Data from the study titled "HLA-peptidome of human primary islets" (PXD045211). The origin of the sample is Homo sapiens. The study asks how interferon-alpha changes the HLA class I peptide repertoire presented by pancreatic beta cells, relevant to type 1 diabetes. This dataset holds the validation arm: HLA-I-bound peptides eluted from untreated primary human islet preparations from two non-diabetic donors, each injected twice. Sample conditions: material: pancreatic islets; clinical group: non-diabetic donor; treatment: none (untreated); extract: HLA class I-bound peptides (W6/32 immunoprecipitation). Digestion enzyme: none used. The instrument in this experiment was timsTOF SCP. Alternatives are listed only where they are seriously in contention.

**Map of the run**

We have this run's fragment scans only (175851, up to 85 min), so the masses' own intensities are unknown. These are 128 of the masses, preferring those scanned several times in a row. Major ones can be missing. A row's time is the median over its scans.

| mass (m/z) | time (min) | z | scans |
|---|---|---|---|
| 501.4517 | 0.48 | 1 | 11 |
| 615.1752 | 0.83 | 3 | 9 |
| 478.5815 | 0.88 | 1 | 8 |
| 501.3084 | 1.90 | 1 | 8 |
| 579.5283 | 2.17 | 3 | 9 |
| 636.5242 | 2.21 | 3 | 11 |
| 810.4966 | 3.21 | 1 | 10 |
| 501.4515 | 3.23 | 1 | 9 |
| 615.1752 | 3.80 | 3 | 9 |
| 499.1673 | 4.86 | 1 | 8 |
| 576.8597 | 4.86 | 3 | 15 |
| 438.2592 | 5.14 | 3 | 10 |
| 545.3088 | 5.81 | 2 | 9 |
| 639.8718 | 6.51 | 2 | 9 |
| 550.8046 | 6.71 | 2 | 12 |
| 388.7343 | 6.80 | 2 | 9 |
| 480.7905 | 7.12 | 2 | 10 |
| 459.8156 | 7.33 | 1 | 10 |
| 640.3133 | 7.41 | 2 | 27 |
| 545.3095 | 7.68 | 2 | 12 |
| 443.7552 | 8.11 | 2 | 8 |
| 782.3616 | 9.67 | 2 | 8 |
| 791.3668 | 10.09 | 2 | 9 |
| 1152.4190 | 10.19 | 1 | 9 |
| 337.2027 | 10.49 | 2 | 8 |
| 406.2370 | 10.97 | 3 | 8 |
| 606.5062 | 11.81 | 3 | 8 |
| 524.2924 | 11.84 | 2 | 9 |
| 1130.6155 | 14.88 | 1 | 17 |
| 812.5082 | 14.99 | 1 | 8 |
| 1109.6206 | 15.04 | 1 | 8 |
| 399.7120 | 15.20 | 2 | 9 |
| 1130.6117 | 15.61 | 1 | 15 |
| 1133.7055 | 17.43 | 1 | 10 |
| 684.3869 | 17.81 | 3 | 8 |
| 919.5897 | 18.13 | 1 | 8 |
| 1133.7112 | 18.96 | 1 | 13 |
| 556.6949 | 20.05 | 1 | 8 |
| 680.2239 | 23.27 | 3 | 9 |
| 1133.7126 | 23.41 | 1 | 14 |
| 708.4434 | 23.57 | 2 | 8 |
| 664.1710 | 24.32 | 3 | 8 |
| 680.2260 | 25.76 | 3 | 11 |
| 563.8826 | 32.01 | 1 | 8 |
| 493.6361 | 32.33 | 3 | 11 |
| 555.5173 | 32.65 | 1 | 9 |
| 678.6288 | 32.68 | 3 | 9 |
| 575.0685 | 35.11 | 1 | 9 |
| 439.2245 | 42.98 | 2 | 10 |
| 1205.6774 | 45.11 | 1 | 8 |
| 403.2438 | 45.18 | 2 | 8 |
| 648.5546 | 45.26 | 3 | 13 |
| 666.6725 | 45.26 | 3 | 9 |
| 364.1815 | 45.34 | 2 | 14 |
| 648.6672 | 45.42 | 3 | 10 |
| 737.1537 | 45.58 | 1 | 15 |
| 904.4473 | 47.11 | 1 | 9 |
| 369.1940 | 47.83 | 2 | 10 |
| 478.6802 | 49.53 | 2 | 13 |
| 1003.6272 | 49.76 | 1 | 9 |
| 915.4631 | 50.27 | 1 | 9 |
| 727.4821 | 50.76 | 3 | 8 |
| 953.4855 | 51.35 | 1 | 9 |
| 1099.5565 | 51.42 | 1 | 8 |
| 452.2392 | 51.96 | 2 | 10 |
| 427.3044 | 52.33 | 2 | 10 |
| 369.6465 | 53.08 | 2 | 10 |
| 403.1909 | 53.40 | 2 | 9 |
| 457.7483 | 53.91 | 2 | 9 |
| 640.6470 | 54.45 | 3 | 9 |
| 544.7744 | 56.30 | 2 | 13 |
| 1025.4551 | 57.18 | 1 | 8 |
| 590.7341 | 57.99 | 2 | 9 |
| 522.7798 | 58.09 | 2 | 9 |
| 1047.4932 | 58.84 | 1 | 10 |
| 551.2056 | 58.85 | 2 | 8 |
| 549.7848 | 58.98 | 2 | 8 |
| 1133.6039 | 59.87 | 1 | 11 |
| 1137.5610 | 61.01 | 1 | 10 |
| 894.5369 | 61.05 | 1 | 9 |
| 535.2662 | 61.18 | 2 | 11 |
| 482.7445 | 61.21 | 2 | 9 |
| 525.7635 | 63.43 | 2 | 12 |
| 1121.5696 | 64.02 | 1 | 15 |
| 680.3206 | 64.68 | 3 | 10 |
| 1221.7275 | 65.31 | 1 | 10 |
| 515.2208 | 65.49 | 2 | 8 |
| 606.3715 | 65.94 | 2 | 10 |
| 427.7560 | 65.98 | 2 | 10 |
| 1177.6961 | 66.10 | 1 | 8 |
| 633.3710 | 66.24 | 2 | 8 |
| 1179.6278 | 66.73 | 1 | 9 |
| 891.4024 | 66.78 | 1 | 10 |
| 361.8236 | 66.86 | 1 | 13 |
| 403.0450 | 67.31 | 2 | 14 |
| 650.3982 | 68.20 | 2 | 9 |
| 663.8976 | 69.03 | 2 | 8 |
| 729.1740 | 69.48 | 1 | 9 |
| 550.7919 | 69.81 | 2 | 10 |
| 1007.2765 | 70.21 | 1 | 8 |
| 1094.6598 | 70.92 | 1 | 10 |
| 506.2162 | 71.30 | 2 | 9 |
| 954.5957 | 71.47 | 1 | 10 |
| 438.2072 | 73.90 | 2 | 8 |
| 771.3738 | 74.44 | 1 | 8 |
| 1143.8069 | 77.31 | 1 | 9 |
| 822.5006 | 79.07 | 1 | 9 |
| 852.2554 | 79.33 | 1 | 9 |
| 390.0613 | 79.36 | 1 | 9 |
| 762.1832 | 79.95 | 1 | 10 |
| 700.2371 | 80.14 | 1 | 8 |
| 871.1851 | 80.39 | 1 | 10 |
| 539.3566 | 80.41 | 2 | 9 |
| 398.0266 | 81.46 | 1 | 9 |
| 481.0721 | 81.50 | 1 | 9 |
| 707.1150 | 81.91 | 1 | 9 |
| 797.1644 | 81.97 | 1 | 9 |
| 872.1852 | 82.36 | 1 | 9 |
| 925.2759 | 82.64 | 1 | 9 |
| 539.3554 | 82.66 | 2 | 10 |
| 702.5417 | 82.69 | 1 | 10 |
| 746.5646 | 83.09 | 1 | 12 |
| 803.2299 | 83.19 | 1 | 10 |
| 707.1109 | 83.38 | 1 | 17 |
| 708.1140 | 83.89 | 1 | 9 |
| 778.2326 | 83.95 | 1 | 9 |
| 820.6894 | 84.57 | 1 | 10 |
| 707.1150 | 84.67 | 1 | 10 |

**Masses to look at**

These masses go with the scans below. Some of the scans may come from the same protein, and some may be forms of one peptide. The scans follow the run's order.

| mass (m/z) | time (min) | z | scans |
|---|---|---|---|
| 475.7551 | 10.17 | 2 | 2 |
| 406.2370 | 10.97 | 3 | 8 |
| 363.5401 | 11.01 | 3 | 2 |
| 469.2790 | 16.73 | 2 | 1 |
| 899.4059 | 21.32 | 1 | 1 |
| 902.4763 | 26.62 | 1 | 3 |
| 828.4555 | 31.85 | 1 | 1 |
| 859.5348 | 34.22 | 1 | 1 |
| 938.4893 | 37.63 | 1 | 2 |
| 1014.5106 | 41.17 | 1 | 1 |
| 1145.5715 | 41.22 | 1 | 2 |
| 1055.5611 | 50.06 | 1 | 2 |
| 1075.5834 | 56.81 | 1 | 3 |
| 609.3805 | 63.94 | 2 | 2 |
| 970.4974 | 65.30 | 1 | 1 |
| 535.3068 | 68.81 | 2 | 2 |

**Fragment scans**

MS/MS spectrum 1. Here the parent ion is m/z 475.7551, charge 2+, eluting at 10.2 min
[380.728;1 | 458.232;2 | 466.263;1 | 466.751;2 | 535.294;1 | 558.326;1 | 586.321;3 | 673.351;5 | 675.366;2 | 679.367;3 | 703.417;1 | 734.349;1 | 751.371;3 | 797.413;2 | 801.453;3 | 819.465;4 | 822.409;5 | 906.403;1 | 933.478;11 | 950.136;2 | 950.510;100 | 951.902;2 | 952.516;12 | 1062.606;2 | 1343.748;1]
Peak annotations: 950.510 is p; 673.351 is b7; 822.409 is y8; 801.453 is b8; 586.321 is b6; 751.371 is y7; 466.751 is p-H2O^2; 734.349 is y7-NH3; 558.326 is a6; 535.294 is y5
Putative peptide: KATDAVSKM
Estimated confidence: probable, 90%
Protein: Sorting nexin-1 (SNX1, Q13596)

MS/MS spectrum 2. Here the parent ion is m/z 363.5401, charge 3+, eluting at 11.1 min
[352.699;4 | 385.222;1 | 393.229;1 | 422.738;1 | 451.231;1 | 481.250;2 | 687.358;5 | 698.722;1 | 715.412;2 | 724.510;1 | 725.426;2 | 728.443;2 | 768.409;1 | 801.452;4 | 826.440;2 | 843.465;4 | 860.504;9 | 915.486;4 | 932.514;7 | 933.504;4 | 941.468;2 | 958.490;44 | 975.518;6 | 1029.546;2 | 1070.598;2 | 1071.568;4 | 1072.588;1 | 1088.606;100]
Peak annotations: 1088.606 is p; 958.490 is y7-NH3; 860.504 is y6; 975.518 is y7; 687.358 is y5-NH3; 843.465 is y6-NH3; 352.699 is y5^2; 385.222 is b3; 451.231 is y3; 393.229 is b6^2; 768.409 is b6-NH3
Putative peptide: LDRPRFER
Estimated confidence: probable, 95%
Protein: cAMP-dependent protein kinase type I-alpha regulatory subunit (PRKAR1A, P10644) (or a close relative)

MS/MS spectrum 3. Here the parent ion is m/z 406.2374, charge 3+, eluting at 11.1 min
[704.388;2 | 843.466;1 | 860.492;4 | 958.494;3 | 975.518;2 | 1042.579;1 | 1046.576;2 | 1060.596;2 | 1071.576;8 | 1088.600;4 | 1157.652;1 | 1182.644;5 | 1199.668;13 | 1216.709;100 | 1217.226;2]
Peak annotations: 1216.709 is p; 1071.576 is y8-NH3; 860.492 is y6; 1088.600 is y8; 958.494 is y7-NH3; 975.518 is y7; 704.388 is y5; 843.466 is y6-NH3; 1042.579 is b8
Putative peptide: KLDRPRFER
Estimated confidence: secure, 99%
Protein: cAMP-dependent protein kinase type I-alpha regulatory subunit (PRKAR1A, P10644) (or a close relative)

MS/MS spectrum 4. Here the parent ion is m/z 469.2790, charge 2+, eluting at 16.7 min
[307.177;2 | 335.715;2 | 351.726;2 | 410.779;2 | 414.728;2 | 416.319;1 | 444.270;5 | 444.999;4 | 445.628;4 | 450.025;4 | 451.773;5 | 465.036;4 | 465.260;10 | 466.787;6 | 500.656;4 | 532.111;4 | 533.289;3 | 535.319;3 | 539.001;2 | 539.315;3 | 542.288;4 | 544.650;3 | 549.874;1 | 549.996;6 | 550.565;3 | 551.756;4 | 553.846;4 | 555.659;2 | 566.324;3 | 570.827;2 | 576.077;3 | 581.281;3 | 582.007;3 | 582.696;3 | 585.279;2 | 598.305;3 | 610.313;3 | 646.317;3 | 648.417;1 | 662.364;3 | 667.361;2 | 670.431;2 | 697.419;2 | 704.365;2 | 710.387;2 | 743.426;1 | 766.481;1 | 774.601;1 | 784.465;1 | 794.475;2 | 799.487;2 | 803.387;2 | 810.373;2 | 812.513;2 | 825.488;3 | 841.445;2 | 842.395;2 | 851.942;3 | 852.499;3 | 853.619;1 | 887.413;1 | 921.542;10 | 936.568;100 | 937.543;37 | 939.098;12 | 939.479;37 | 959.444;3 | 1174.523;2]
Peak annotations: -
Putative peptide: no reliable match

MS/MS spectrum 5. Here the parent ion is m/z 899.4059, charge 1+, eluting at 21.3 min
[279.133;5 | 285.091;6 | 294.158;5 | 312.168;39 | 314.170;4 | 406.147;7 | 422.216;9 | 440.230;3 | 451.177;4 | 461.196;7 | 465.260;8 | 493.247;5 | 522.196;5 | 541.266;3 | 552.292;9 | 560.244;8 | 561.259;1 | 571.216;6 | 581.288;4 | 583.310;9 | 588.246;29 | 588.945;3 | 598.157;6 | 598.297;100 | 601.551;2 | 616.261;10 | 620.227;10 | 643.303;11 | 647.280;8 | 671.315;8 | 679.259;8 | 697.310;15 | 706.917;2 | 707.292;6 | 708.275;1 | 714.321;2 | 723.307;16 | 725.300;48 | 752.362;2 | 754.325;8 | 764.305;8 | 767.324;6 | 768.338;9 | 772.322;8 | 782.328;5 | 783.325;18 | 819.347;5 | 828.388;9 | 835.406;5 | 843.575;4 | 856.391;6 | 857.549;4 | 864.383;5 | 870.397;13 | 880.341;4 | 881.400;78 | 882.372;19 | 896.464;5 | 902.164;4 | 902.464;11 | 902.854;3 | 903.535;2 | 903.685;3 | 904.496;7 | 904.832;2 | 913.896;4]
Peak annotations: 598.297 is y6; 881.400 is p-H2O; 725.300 is b6; 312.168 is y3; 588.246 is b5; 882.372 is p-NH3; 697.310 is a6; 422.216 is y4-H2O; 754.325 is a7; 560.244 is a5; 764.305 is b7-H2O; 571.216 is b5-NH3; 707.292 is b6-H2O; 294.158 is y3-H2O; 782.328 is b7; 440.230 is y4; 541.266 is y5; 708.275 is b6-NH3
Putative peptide: WDGTQHGV
Estimated confidence: secure, 99%
Protein: Utrophin (UTRN, P46939)

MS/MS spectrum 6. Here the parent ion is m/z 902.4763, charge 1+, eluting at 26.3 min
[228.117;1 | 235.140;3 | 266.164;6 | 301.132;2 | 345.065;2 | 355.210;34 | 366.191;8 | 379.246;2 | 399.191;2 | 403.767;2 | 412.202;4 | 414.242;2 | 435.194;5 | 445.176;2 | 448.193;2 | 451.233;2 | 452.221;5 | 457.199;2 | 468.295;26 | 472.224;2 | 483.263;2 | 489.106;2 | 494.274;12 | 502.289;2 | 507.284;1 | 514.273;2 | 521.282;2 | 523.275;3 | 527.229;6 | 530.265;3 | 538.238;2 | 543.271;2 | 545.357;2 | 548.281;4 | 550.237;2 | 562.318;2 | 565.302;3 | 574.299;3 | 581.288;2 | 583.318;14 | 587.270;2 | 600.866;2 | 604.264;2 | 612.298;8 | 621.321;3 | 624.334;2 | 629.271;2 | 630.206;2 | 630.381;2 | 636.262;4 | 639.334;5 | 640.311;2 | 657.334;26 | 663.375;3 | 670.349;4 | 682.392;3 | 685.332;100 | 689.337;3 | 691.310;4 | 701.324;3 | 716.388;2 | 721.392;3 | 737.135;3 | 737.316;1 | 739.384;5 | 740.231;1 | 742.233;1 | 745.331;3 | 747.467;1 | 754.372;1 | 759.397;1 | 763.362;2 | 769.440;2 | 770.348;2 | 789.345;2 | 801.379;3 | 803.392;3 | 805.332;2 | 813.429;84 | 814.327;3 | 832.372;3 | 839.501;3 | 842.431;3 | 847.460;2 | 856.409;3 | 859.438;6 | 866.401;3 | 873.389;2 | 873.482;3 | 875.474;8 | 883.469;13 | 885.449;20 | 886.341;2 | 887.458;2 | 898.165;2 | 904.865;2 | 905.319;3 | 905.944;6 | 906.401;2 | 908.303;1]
Peak annotations: 685.332 is b6; 813.429 is b7; 355.210 is y3; 468.295 is y4; 657.334 is a6; 885.449 is p-NH3; 583.318 is y5; 494.274 is internal-DLHK; 266.164 is internal-HK; 435.194 is b4; 548.281 is b5; 721.392 is y7-H2O; 530.265 is b5-H2O; 682.392 is y6; 379.246 is internal-LHK
Putative peptide: YGVDLHKA
Estimated confidence: secure, 99%
Protein: Protein 4.1 (EPB41, P11171)

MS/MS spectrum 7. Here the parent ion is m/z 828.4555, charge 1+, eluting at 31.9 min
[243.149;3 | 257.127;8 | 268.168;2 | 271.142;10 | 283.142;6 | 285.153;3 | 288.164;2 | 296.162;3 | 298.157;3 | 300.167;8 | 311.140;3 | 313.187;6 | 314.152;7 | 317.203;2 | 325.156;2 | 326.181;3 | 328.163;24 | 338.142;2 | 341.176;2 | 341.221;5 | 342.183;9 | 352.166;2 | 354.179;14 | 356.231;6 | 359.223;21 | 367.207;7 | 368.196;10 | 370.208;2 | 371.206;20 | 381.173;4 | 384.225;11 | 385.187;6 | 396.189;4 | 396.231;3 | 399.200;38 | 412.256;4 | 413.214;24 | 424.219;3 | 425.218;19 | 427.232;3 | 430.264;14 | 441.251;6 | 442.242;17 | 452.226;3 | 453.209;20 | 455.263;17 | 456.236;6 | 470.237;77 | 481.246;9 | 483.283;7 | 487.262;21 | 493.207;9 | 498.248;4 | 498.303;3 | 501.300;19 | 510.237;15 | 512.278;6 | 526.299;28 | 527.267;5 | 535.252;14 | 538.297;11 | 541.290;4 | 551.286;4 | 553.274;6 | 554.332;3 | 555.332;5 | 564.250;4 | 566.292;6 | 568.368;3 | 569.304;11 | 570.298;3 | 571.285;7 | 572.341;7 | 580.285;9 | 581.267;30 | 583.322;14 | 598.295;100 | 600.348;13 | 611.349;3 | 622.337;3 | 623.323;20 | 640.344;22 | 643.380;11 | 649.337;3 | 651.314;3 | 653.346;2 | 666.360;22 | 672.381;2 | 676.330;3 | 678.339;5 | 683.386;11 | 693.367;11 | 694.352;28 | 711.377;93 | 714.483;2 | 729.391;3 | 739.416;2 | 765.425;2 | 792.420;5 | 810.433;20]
Peak annotations: 598.295 is b7; 711.377 is b8; 470.237 is b6; 399.200 is b5; 581.267 is b7-NH3; 694.352 is b8-NH3; 328.163 is b4; 359.223 is y3; 371.206 is a5; 810.433 is p-H2O; 453.209 is b6-NH3; 501.300 is y5; 442.242 is a6; 430.264 is y4; 683.386 is a8; 693.367 is b8-H2O; 384.225 is internal-AAQL; 643.380 is y7; 271.142 is internal-QAA; 342.183 is internal-QAAA; 580.285 is b7-H2O; 257.127 is b3; 300.167 is a4; 572.341 is y6; 313.187 is internal-AQL; 341.221 is y3-H2O; 412.256 is y4-H2O; 452.226 is b6-H2O; 285.153 is internal-AAAA; 311.140 is b4-NH3; 570.298 is a7
Putative peptide: GQAAAAQLV
Estimated confidence: secure, 99%
Protein: Disabled homolog 2-interacting protein (DAB2IP, Q5VWQ8)

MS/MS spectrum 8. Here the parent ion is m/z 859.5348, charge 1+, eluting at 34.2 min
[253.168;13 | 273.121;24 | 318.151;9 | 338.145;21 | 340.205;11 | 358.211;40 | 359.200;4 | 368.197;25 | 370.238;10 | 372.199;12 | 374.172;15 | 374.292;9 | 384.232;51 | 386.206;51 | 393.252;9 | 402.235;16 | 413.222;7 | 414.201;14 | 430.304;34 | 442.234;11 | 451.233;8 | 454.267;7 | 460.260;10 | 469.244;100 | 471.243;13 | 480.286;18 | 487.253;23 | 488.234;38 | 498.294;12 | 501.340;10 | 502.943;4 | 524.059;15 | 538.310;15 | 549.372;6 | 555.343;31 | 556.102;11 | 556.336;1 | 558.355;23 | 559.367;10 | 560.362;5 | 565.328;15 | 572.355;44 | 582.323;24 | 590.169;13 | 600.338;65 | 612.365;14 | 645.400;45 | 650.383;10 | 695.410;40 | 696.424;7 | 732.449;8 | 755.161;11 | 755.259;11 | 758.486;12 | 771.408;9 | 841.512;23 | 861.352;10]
Peak annotations: 469.244 is b6-H2O; 600.338 is b7; 645.400 is y7; 695.410 is b8-H2O; 430.304 is y4; 582.323 is b7-H2O; 273.121 is internal-SGAG; 487.253 is b6; 841.512 is p-H2O; 558.355 is y6; 758.486 is y8; 501.340 is y5; 559.367 is y6 M+1; 696.424 is b8-H2O M+1; 560.362 is y6 M+2; 359.200 is b4
Putative peptide: TLSGAGLLK
Estimated confidence: secure, 99%
Protein: Sorting nexin-1 (SNX1, Q13596)

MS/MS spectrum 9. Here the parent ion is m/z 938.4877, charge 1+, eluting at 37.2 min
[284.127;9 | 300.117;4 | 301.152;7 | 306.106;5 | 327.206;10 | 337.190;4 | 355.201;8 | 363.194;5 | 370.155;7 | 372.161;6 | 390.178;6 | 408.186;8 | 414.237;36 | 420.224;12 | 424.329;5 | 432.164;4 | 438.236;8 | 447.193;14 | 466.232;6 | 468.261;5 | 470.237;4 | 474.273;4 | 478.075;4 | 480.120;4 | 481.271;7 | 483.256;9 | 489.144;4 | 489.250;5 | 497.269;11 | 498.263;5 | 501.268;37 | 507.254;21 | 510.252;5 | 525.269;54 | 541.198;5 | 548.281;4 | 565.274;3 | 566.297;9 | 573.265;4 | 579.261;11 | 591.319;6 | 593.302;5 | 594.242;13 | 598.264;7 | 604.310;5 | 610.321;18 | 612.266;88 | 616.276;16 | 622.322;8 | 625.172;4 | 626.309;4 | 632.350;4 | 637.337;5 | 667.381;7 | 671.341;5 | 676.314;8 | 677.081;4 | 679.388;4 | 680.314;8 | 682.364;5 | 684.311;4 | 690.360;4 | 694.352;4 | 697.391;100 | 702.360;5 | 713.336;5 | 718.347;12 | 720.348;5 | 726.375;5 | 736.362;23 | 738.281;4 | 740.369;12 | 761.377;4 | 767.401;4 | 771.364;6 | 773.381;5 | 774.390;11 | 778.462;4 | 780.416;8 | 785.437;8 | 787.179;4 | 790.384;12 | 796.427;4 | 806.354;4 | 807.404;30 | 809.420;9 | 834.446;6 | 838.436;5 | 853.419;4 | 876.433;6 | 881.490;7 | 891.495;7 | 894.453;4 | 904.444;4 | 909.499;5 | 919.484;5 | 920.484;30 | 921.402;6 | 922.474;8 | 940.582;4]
Peak annotations: 697.391 is y7; 525.269 is b6; 501.268 is y5; 414.237 is y4; 920.484 is p-H2O; 807.404 is b9; 736.362 is b8; 507.254 is b6-H2O; 420.224 is b5-H2O; 790.384 is b9-NH3; 497.269 is a6; 566.297 is internal-PVSPNA; 483.256 is y5-H2O; 438.236 is b5; 622.322 is b7; 604.310 is b7-H2O; 767.401 is y8-NH3
Putative peptide: GPSPVSPNAL
Estimated confidence: probable, 90%
Protein: Disabled homolog 2-interacting protein (DAB2IP, Q5VWQ8)

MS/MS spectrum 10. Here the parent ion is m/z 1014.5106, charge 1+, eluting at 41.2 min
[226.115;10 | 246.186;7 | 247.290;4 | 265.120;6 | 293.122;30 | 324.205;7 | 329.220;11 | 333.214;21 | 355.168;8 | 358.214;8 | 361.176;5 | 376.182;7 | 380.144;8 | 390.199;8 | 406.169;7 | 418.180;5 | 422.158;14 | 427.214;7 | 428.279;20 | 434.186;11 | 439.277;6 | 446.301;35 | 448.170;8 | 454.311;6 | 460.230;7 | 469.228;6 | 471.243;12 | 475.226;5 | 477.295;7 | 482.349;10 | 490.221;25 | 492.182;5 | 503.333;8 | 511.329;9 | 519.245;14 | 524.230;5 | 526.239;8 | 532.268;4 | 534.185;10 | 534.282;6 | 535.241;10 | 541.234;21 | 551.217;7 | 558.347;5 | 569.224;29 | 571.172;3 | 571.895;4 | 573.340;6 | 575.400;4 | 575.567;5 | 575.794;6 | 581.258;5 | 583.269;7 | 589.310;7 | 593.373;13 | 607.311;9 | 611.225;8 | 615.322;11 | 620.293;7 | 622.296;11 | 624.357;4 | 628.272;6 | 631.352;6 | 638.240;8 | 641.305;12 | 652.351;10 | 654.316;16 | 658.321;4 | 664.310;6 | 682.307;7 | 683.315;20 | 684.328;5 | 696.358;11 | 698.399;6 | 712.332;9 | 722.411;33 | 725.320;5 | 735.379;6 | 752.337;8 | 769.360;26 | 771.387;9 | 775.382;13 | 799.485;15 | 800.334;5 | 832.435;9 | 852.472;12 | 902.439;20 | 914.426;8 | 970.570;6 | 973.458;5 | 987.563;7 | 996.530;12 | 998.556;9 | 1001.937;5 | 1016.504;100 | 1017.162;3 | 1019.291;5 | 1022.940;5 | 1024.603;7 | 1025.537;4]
Peak annotations: 446.301 is y4; 722.411 is y6; 293.122 is b2; 569.224 is b4; 769.360 is b6; 333.214 is y3; 541.234 is a4; 428.279 is y4-H2O; 654.316 is a5; 422.158 is b3; 519.245 is internal-EEFL; 593.373 is y5; 996.530 is p-H2O; 329.220 is internal-LSK; 390.199 is internal-EFL; 246.186 is y2; 682.307 is b5; 551.217 is b4-H2O; 406.169 is internal-EEF; 664.310 is b5-H2O; 265.120 is a2
Putative peptide: YEEFLSKV
Estimated confidence: secure, 99%
Protein: cAMP-dependent protein kinase type I-alpha regulatory subunit (PRKAR1A, P10644) (or a close relative)

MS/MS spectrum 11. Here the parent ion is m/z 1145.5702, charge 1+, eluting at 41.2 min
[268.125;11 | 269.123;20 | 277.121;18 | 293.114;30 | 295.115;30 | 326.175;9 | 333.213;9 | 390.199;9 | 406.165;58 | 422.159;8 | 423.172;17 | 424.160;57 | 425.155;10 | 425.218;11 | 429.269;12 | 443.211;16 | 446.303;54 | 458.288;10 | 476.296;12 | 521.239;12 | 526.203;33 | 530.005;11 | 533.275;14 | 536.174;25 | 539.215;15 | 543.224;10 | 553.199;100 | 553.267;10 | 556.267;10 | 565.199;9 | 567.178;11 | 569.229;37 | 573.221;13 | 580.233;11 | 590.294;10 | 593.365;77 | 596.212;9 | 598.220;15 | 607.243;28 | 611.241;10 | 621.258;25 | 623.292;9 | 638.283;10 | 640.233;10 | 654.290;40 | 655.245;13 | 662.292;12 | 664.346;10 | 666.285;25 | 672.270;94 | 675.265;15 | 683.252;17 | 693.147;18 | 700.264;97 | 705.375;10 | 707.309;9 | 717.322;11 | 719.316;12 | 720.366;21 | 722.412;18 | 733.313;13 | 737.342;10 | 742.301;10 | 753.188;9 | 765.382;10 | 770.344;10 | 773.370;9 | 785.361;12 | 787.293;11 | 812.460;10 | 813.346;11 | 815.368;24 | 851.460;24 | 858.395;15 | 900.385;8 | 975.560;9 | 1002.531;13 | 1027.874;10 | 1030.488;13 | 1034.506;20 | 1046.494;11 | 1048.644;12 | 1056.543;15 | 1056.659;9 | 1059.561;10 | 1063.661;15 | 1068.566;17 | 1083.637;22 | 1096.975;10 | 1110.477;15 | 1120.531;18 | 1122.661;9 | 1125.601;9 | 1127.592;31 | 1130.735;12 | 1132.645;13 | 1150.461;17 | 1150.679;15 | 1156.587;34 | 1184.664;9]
Compared with scan 10, this peptide measures about 131.06 Da heavier. Recurring here: scan 10's y3, y4, y5 and y6.
Peak annotations: 553.199 is b4; 700.264 is b5; 672.270 is a5; 593.365 is y5; 406.165 is internal-EEF; 424.160 is b3; 446.303 is y4; 569.229 is internal-YEEF; 295.115 is b2; 851.460 is y7; 722.412 is y6; 785.361 is a6; 476.296 is internal-FLSK; 429.269 is y4-NH3; 813.346 is b6; 705.375 is y6-NH3; 390.199 is internal-EFL; 333.213 is y3; 422.159 is internal-YEE; 900.385 is b7
Putative peptide: MYEEFLSKV
Estimated confidence: secure, 99%
Protein: cAMP-dependent protein kinase type I-alpha regulatory subunit (PRKAR1A, P10644) (or a close relative)

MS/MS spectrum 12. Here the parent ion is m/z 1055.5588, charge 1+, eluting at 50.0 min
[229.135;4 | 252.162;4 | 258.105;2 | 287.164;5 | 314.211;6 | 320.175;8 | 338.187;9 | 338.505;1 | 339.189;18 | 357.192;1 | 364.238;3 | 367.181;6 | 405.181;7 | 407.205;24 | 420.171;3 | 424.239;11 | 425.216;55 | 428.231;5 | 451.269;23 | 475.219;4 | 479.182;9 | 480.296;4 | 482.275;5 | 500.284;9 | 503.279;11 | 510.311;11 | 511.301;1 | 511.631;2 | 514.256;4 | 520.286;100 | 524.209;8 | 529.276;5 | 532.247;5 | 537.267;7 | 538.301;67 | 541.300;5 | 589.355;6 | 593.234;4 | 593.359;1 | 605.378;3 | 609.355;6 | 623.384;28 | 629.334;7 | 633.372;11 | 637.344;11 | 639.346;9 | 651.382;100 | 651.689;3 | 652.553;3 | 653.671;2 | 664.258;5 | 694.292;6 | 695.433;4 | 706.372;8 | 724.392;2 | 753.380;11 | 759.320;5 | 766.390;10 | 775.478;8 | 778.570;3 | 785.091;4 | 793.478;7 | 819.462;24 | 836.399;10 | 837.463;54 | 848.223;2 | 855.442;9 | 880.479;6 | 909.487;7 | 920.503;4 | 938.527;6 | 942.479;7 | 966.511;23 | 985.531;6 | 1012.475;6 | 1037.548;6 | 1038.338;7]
Peak annotations: 651.382 is b6; 520.286 is b5-H2O; 538.301 is b5; 425.216 is b4; 837.463 is b7; 623.384 is a6; 407.205 is b4-H2O; 819.462 is b7-H2O; 966.511 is b8; 451.269 is internal-LHSL; 633.372 is b6-H2O; 510.311 is a5; 855.442 is y7; 338.187 is b3; 500.284 is internal-SLLW; 405.181 is y3; 314.211 is internal-SLL; 938.527 is a8; 1037.548 is p-H2O
Putative peptide: SLHSLLWEA
Estimated confidence: secure, 99%
Protein: Disabled homolog 2-interacting protein (DAB2IP, Q5VWQ8)

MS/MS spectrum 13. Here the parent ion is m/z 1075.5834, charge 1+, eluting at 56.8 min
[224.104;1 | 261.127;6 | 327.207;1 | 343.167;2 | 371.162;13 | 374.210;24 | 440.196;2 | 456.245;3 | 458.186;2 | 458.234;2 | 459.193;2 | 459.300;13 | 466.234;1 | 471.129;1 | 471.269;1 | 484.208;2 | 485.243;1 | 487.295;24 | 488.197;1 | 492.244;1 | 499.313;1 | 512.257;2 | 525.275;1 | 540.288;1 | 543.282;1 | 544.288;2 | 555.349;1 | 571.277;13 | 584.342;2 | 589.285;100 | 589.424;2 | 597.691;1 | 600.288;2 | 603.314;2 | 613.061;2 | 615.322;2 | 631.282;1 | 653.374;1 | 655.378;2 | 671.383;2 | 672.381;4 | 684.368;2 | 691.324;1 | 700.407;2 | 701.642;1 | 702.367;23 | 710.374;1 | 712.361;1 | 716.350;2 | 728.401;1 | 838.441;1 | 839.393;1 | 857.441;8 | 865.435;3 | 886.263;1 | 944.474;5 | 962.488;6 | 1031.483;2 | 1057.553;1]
Peak annotations: 589.285 is y6; 487.295 is b4; 374.210 is b3; 702.367 is y7; 371.162 is internal-PSGE; 459.300 is a4; 571.277 is y6-H2O; 857.441 is b8; 962.488 is y9; 261.127 is internal-PY; 944.474 is b9; 865.435 is y8; 700.407 is a7; 671.383 is b6; 684.368 is y7-H2O; 584.342 is b5; 458.186 is internal-PSGES; 615.322 is internal-PYLPSG; 728.401 is b7; 471.269 is internal-PYLP; 1057.553 is p-H2O; 653.374 is b6-H2O
Putative peptide: LPYLPSGESL
Estimated confidence: secure, 99%
Protein: Proteasomal ubiquitin receptor ADRM1 (ADRM1, Q16186)

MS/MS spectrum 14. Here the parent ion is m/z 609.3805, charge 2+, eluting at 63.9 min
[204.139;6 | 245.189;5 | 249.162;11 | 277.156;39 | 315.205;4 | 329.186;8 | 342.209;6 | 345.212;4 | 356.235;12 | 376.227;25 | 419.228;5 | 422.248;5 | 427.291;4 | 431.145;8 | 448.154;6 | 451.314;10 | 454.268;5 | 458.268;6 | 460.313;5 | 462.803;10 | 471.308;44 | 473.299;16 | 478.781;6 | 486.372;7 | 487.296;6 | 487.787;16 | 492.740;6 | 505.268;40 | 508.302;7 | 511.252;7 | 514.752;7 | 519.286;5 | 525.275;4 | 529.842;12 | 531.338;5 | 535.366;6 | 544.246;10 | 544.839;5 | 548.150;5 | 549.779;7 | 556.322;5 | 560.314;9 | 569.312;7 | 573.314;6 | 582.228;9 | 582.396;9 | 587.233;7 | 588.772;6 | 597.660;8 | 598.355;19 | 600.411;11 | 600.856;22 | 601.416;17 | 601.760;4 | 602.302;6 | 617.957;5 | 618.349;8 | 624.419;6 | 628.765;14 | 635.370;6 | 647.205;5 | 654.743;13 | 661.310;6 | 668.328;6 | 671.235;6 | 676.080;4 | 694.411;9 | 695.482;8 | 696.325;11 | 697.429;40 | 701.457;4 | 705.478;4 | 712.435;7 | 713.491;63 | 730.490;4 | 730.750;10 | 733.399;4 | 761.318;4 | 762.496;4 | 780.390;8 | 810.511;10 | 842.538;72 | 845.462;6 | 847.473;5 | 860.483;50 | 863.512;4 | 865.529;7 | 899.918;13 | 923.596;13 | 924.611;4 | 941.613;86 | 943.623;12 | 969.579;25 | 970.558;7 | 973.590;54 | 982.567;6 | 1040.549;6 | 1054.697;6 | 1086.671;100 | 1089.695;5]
Peak annotations: 1086.671 is b9; 941.613 is y8; 842.538 is y7; 713.491 is y6; 973.590 is b8; 860.483 is b7; 471.308 is y8^2; 505.268 is b4; 277.156 is b2; 376.227 is b3; 600.856 is p-NH3^2; 923.596 is y8-H2O; 356.235 is internal-INK; 600.411 is y5; 249.162 is a2; 462.803 is y8-NH3^2; 618.349 is b5; 486.372 is y4; 342.209 is internal-LVE; 1054.697 is y9; 487.296 is b8^2; 478.781 is b8-NH3^2; 422.248 is b7-NH3^2; 245.189 is y2; 924.611 is y8-H2O M+1
Putative peptide: YLVEINKILL
Estimated confidence: secure, 99%
Protein: Utrophin (UTRN, P46939)

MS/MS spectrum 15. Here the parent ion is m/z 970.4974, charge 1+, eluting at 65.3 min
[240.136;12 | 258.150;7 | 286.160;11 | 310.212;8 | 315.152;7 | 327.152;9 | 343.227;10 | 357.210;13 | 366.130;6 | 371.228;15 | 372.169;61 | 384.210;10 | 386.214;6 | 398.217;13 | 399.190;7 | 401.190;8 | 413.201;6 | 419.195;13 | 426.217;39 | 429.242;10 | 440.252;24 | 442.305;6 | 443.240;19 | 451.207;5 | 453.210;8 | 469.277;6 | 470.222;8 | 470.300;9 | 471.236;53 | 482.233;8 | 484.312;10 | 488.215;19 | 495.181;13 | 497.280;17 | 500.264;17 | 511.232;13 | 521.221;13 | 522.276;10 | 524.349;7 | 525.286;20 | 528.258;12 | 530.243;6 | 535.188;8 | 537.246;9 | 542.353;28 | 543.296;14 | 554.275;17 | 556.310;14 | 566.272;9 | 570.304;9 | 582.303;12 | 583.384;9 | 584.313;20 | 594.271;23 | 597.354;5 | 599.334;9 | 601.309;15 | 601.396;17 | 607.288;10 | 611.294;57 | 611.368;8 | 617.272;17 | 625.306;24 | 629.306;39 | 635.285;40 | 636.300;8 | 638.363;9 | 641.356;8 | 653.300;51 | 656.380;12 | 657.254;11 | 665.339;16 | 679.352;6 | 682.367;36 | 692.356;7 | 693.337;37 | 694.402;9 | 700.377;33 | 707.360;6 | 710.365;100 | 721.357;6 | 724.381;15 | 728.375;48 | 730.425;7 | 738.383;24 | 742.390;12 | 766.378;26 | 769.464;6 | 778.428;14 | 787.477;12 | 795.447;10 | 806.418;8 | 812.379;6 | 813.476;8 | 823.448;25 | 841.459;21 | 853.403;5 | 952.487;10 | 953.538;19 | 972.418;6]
Peak annotations: 710.365 is b7-H2O; 372.169 is b3; 471.236 is b4; 728.375 is b7; 823.448 is y8-H2O; 841.459 is y8; 443.240 is y4; 500.264 is y5; 240.136 is internal-GIS-H2O; 528.258 is b5; 952.487 is p-H2O; 599.334 is y6; 641.356 is b6; 482.233 is y5-H2O; 258.150 is internal-GIS
Putative peptide: ELEVGISSH
Estimated confidence: probable, 90%
Lower-ranked matches: ERNAGPGRN [outside chance, 5%]
Different peptides fit this precursor.
Protein: Utrophin (UTRN, P46939)

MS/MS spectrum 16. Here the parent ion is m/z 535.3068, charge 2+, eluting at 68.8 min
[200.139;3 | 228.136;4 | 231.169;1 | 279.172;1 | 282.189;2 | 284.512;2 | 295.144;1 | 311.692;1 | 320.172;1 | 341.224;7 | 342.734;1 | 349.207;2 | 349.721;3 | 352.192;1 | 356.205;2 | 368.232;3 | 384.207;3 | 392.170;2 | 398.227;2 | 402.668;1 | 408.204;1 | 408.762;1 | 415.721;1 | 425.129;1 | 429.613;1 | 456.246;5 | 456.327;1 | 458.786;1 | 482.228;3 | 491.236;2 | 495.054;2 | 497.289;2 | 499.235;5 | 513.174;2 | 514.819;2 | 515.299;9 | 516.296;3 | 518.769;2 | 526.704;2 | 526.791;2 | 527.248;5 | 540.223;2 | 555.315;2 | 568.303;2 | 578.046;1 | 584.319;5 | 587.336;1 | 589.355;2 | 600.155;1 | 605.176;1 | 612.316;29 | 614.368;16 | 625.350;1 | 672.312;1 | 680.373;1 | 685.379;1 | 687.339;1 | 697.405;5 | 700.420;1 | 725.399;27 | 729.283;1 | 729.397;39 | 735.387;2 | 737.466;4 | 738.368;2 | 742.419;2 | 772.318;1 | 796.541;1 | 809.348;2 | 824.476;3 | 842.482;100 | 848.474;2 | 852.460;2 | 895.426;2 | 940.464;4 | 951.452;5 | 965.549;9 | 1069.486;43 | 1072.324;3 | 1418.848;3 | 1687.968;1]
Peak annotations: 842.482 is y7; 729.397 is y6; 614.368 is y5; 515.299 is y4; 341.224 is b3; 456.246 is b4; 499.235 is internal-DVFH; 228.136 is b2; 384.207 is internal-VFH; 824.476 is y7-H2O; 516.296 is y4 M+1; 368.232 is y3; 200.139 is a2; 497.289 is y4-H2O; 555.315 is b5; 526.791 is p-NH3^2; 398.227 is internal-FHI; 231.169 is y2
Putative peptide: NIIDVFHIV
Estimated confidence: secure, 99%
Protein: Receptor-type tyrosine-protein phosphatase T (PTPRT, O14522)

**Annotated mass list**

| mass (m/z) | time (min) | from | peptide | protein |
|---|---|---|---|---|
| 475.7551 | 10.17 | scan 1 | KATDAVSKM | SNX1 |
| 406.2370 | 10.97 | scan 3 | KLDRPRFER | PRKAR1A (or a close relative) |
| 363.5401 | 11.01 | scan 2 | LDRPRFER | PRKAR1A (or a close relative) |
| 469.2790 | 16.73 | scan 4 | unknown | - |
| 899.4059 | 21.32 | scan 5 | WDGTQHGV | UTRN |
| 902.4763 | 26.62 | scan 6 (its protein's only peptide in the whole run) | YGVDLHKA | EPB41 (rests on one peptide) |
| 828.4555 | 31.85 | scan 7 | GQAAAAQLV | DAB2IP |
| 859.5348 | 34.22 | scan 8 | TLSGAGLLK | SNX1 |
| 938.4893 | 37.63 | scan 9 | GPSPVSPNAL | DAB2IP |
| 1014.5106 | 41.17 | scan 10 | YEEFLSKV | PRKAR1A (or a close relative) |
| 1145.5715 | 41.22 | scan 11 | MYEEFLSKV | PRKAR1A (or a close relative) |
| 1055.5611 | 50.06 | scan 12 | SLHSLLWEA | DAB2IP |
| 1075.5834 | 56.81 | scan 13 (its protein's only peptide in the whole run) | LPYLPSGESL | ADRM1 (rests on one peptide) |
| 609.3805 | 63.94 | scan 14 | YLVEINKILL | UTRN |
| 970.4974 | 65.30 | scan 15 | ELEVGISSH | UTRN |
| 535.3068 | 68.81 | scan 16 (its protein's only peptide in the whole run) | NIIDVFHIV | PTPRT (rests on one peptide) |

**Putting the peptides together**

- Scans 1 and 8: 2 peptides of Sorting nexin-1 (SNX1, Q13596). These scans cover residues 278-286 and 290-298 of its 522 residues.
- Scans 2, 3, 10 and 11: 4 peptides of cAMP-dependent protein kinase type I-alpha regulatory subunit (PRKAR1A, P10644). These scans cover residues 245-253 and 349-357 of its 381 residues. Each could also come from a close relative.
- Scans 5, 14 and 15: 3 peptides of Utrophin (UTRN, P46939). These scans cover residues 1872-1881, 2020-2028 and 2317-2324 of its 3433 residues.
- Scans 7, 9 and 12: 3 peptides of Disabled homolog 2-interacting protein (DAB2IP, Q5VWQ8). These scans cover residues 619-627, 774-782 and 990-999 of its 1189 residues.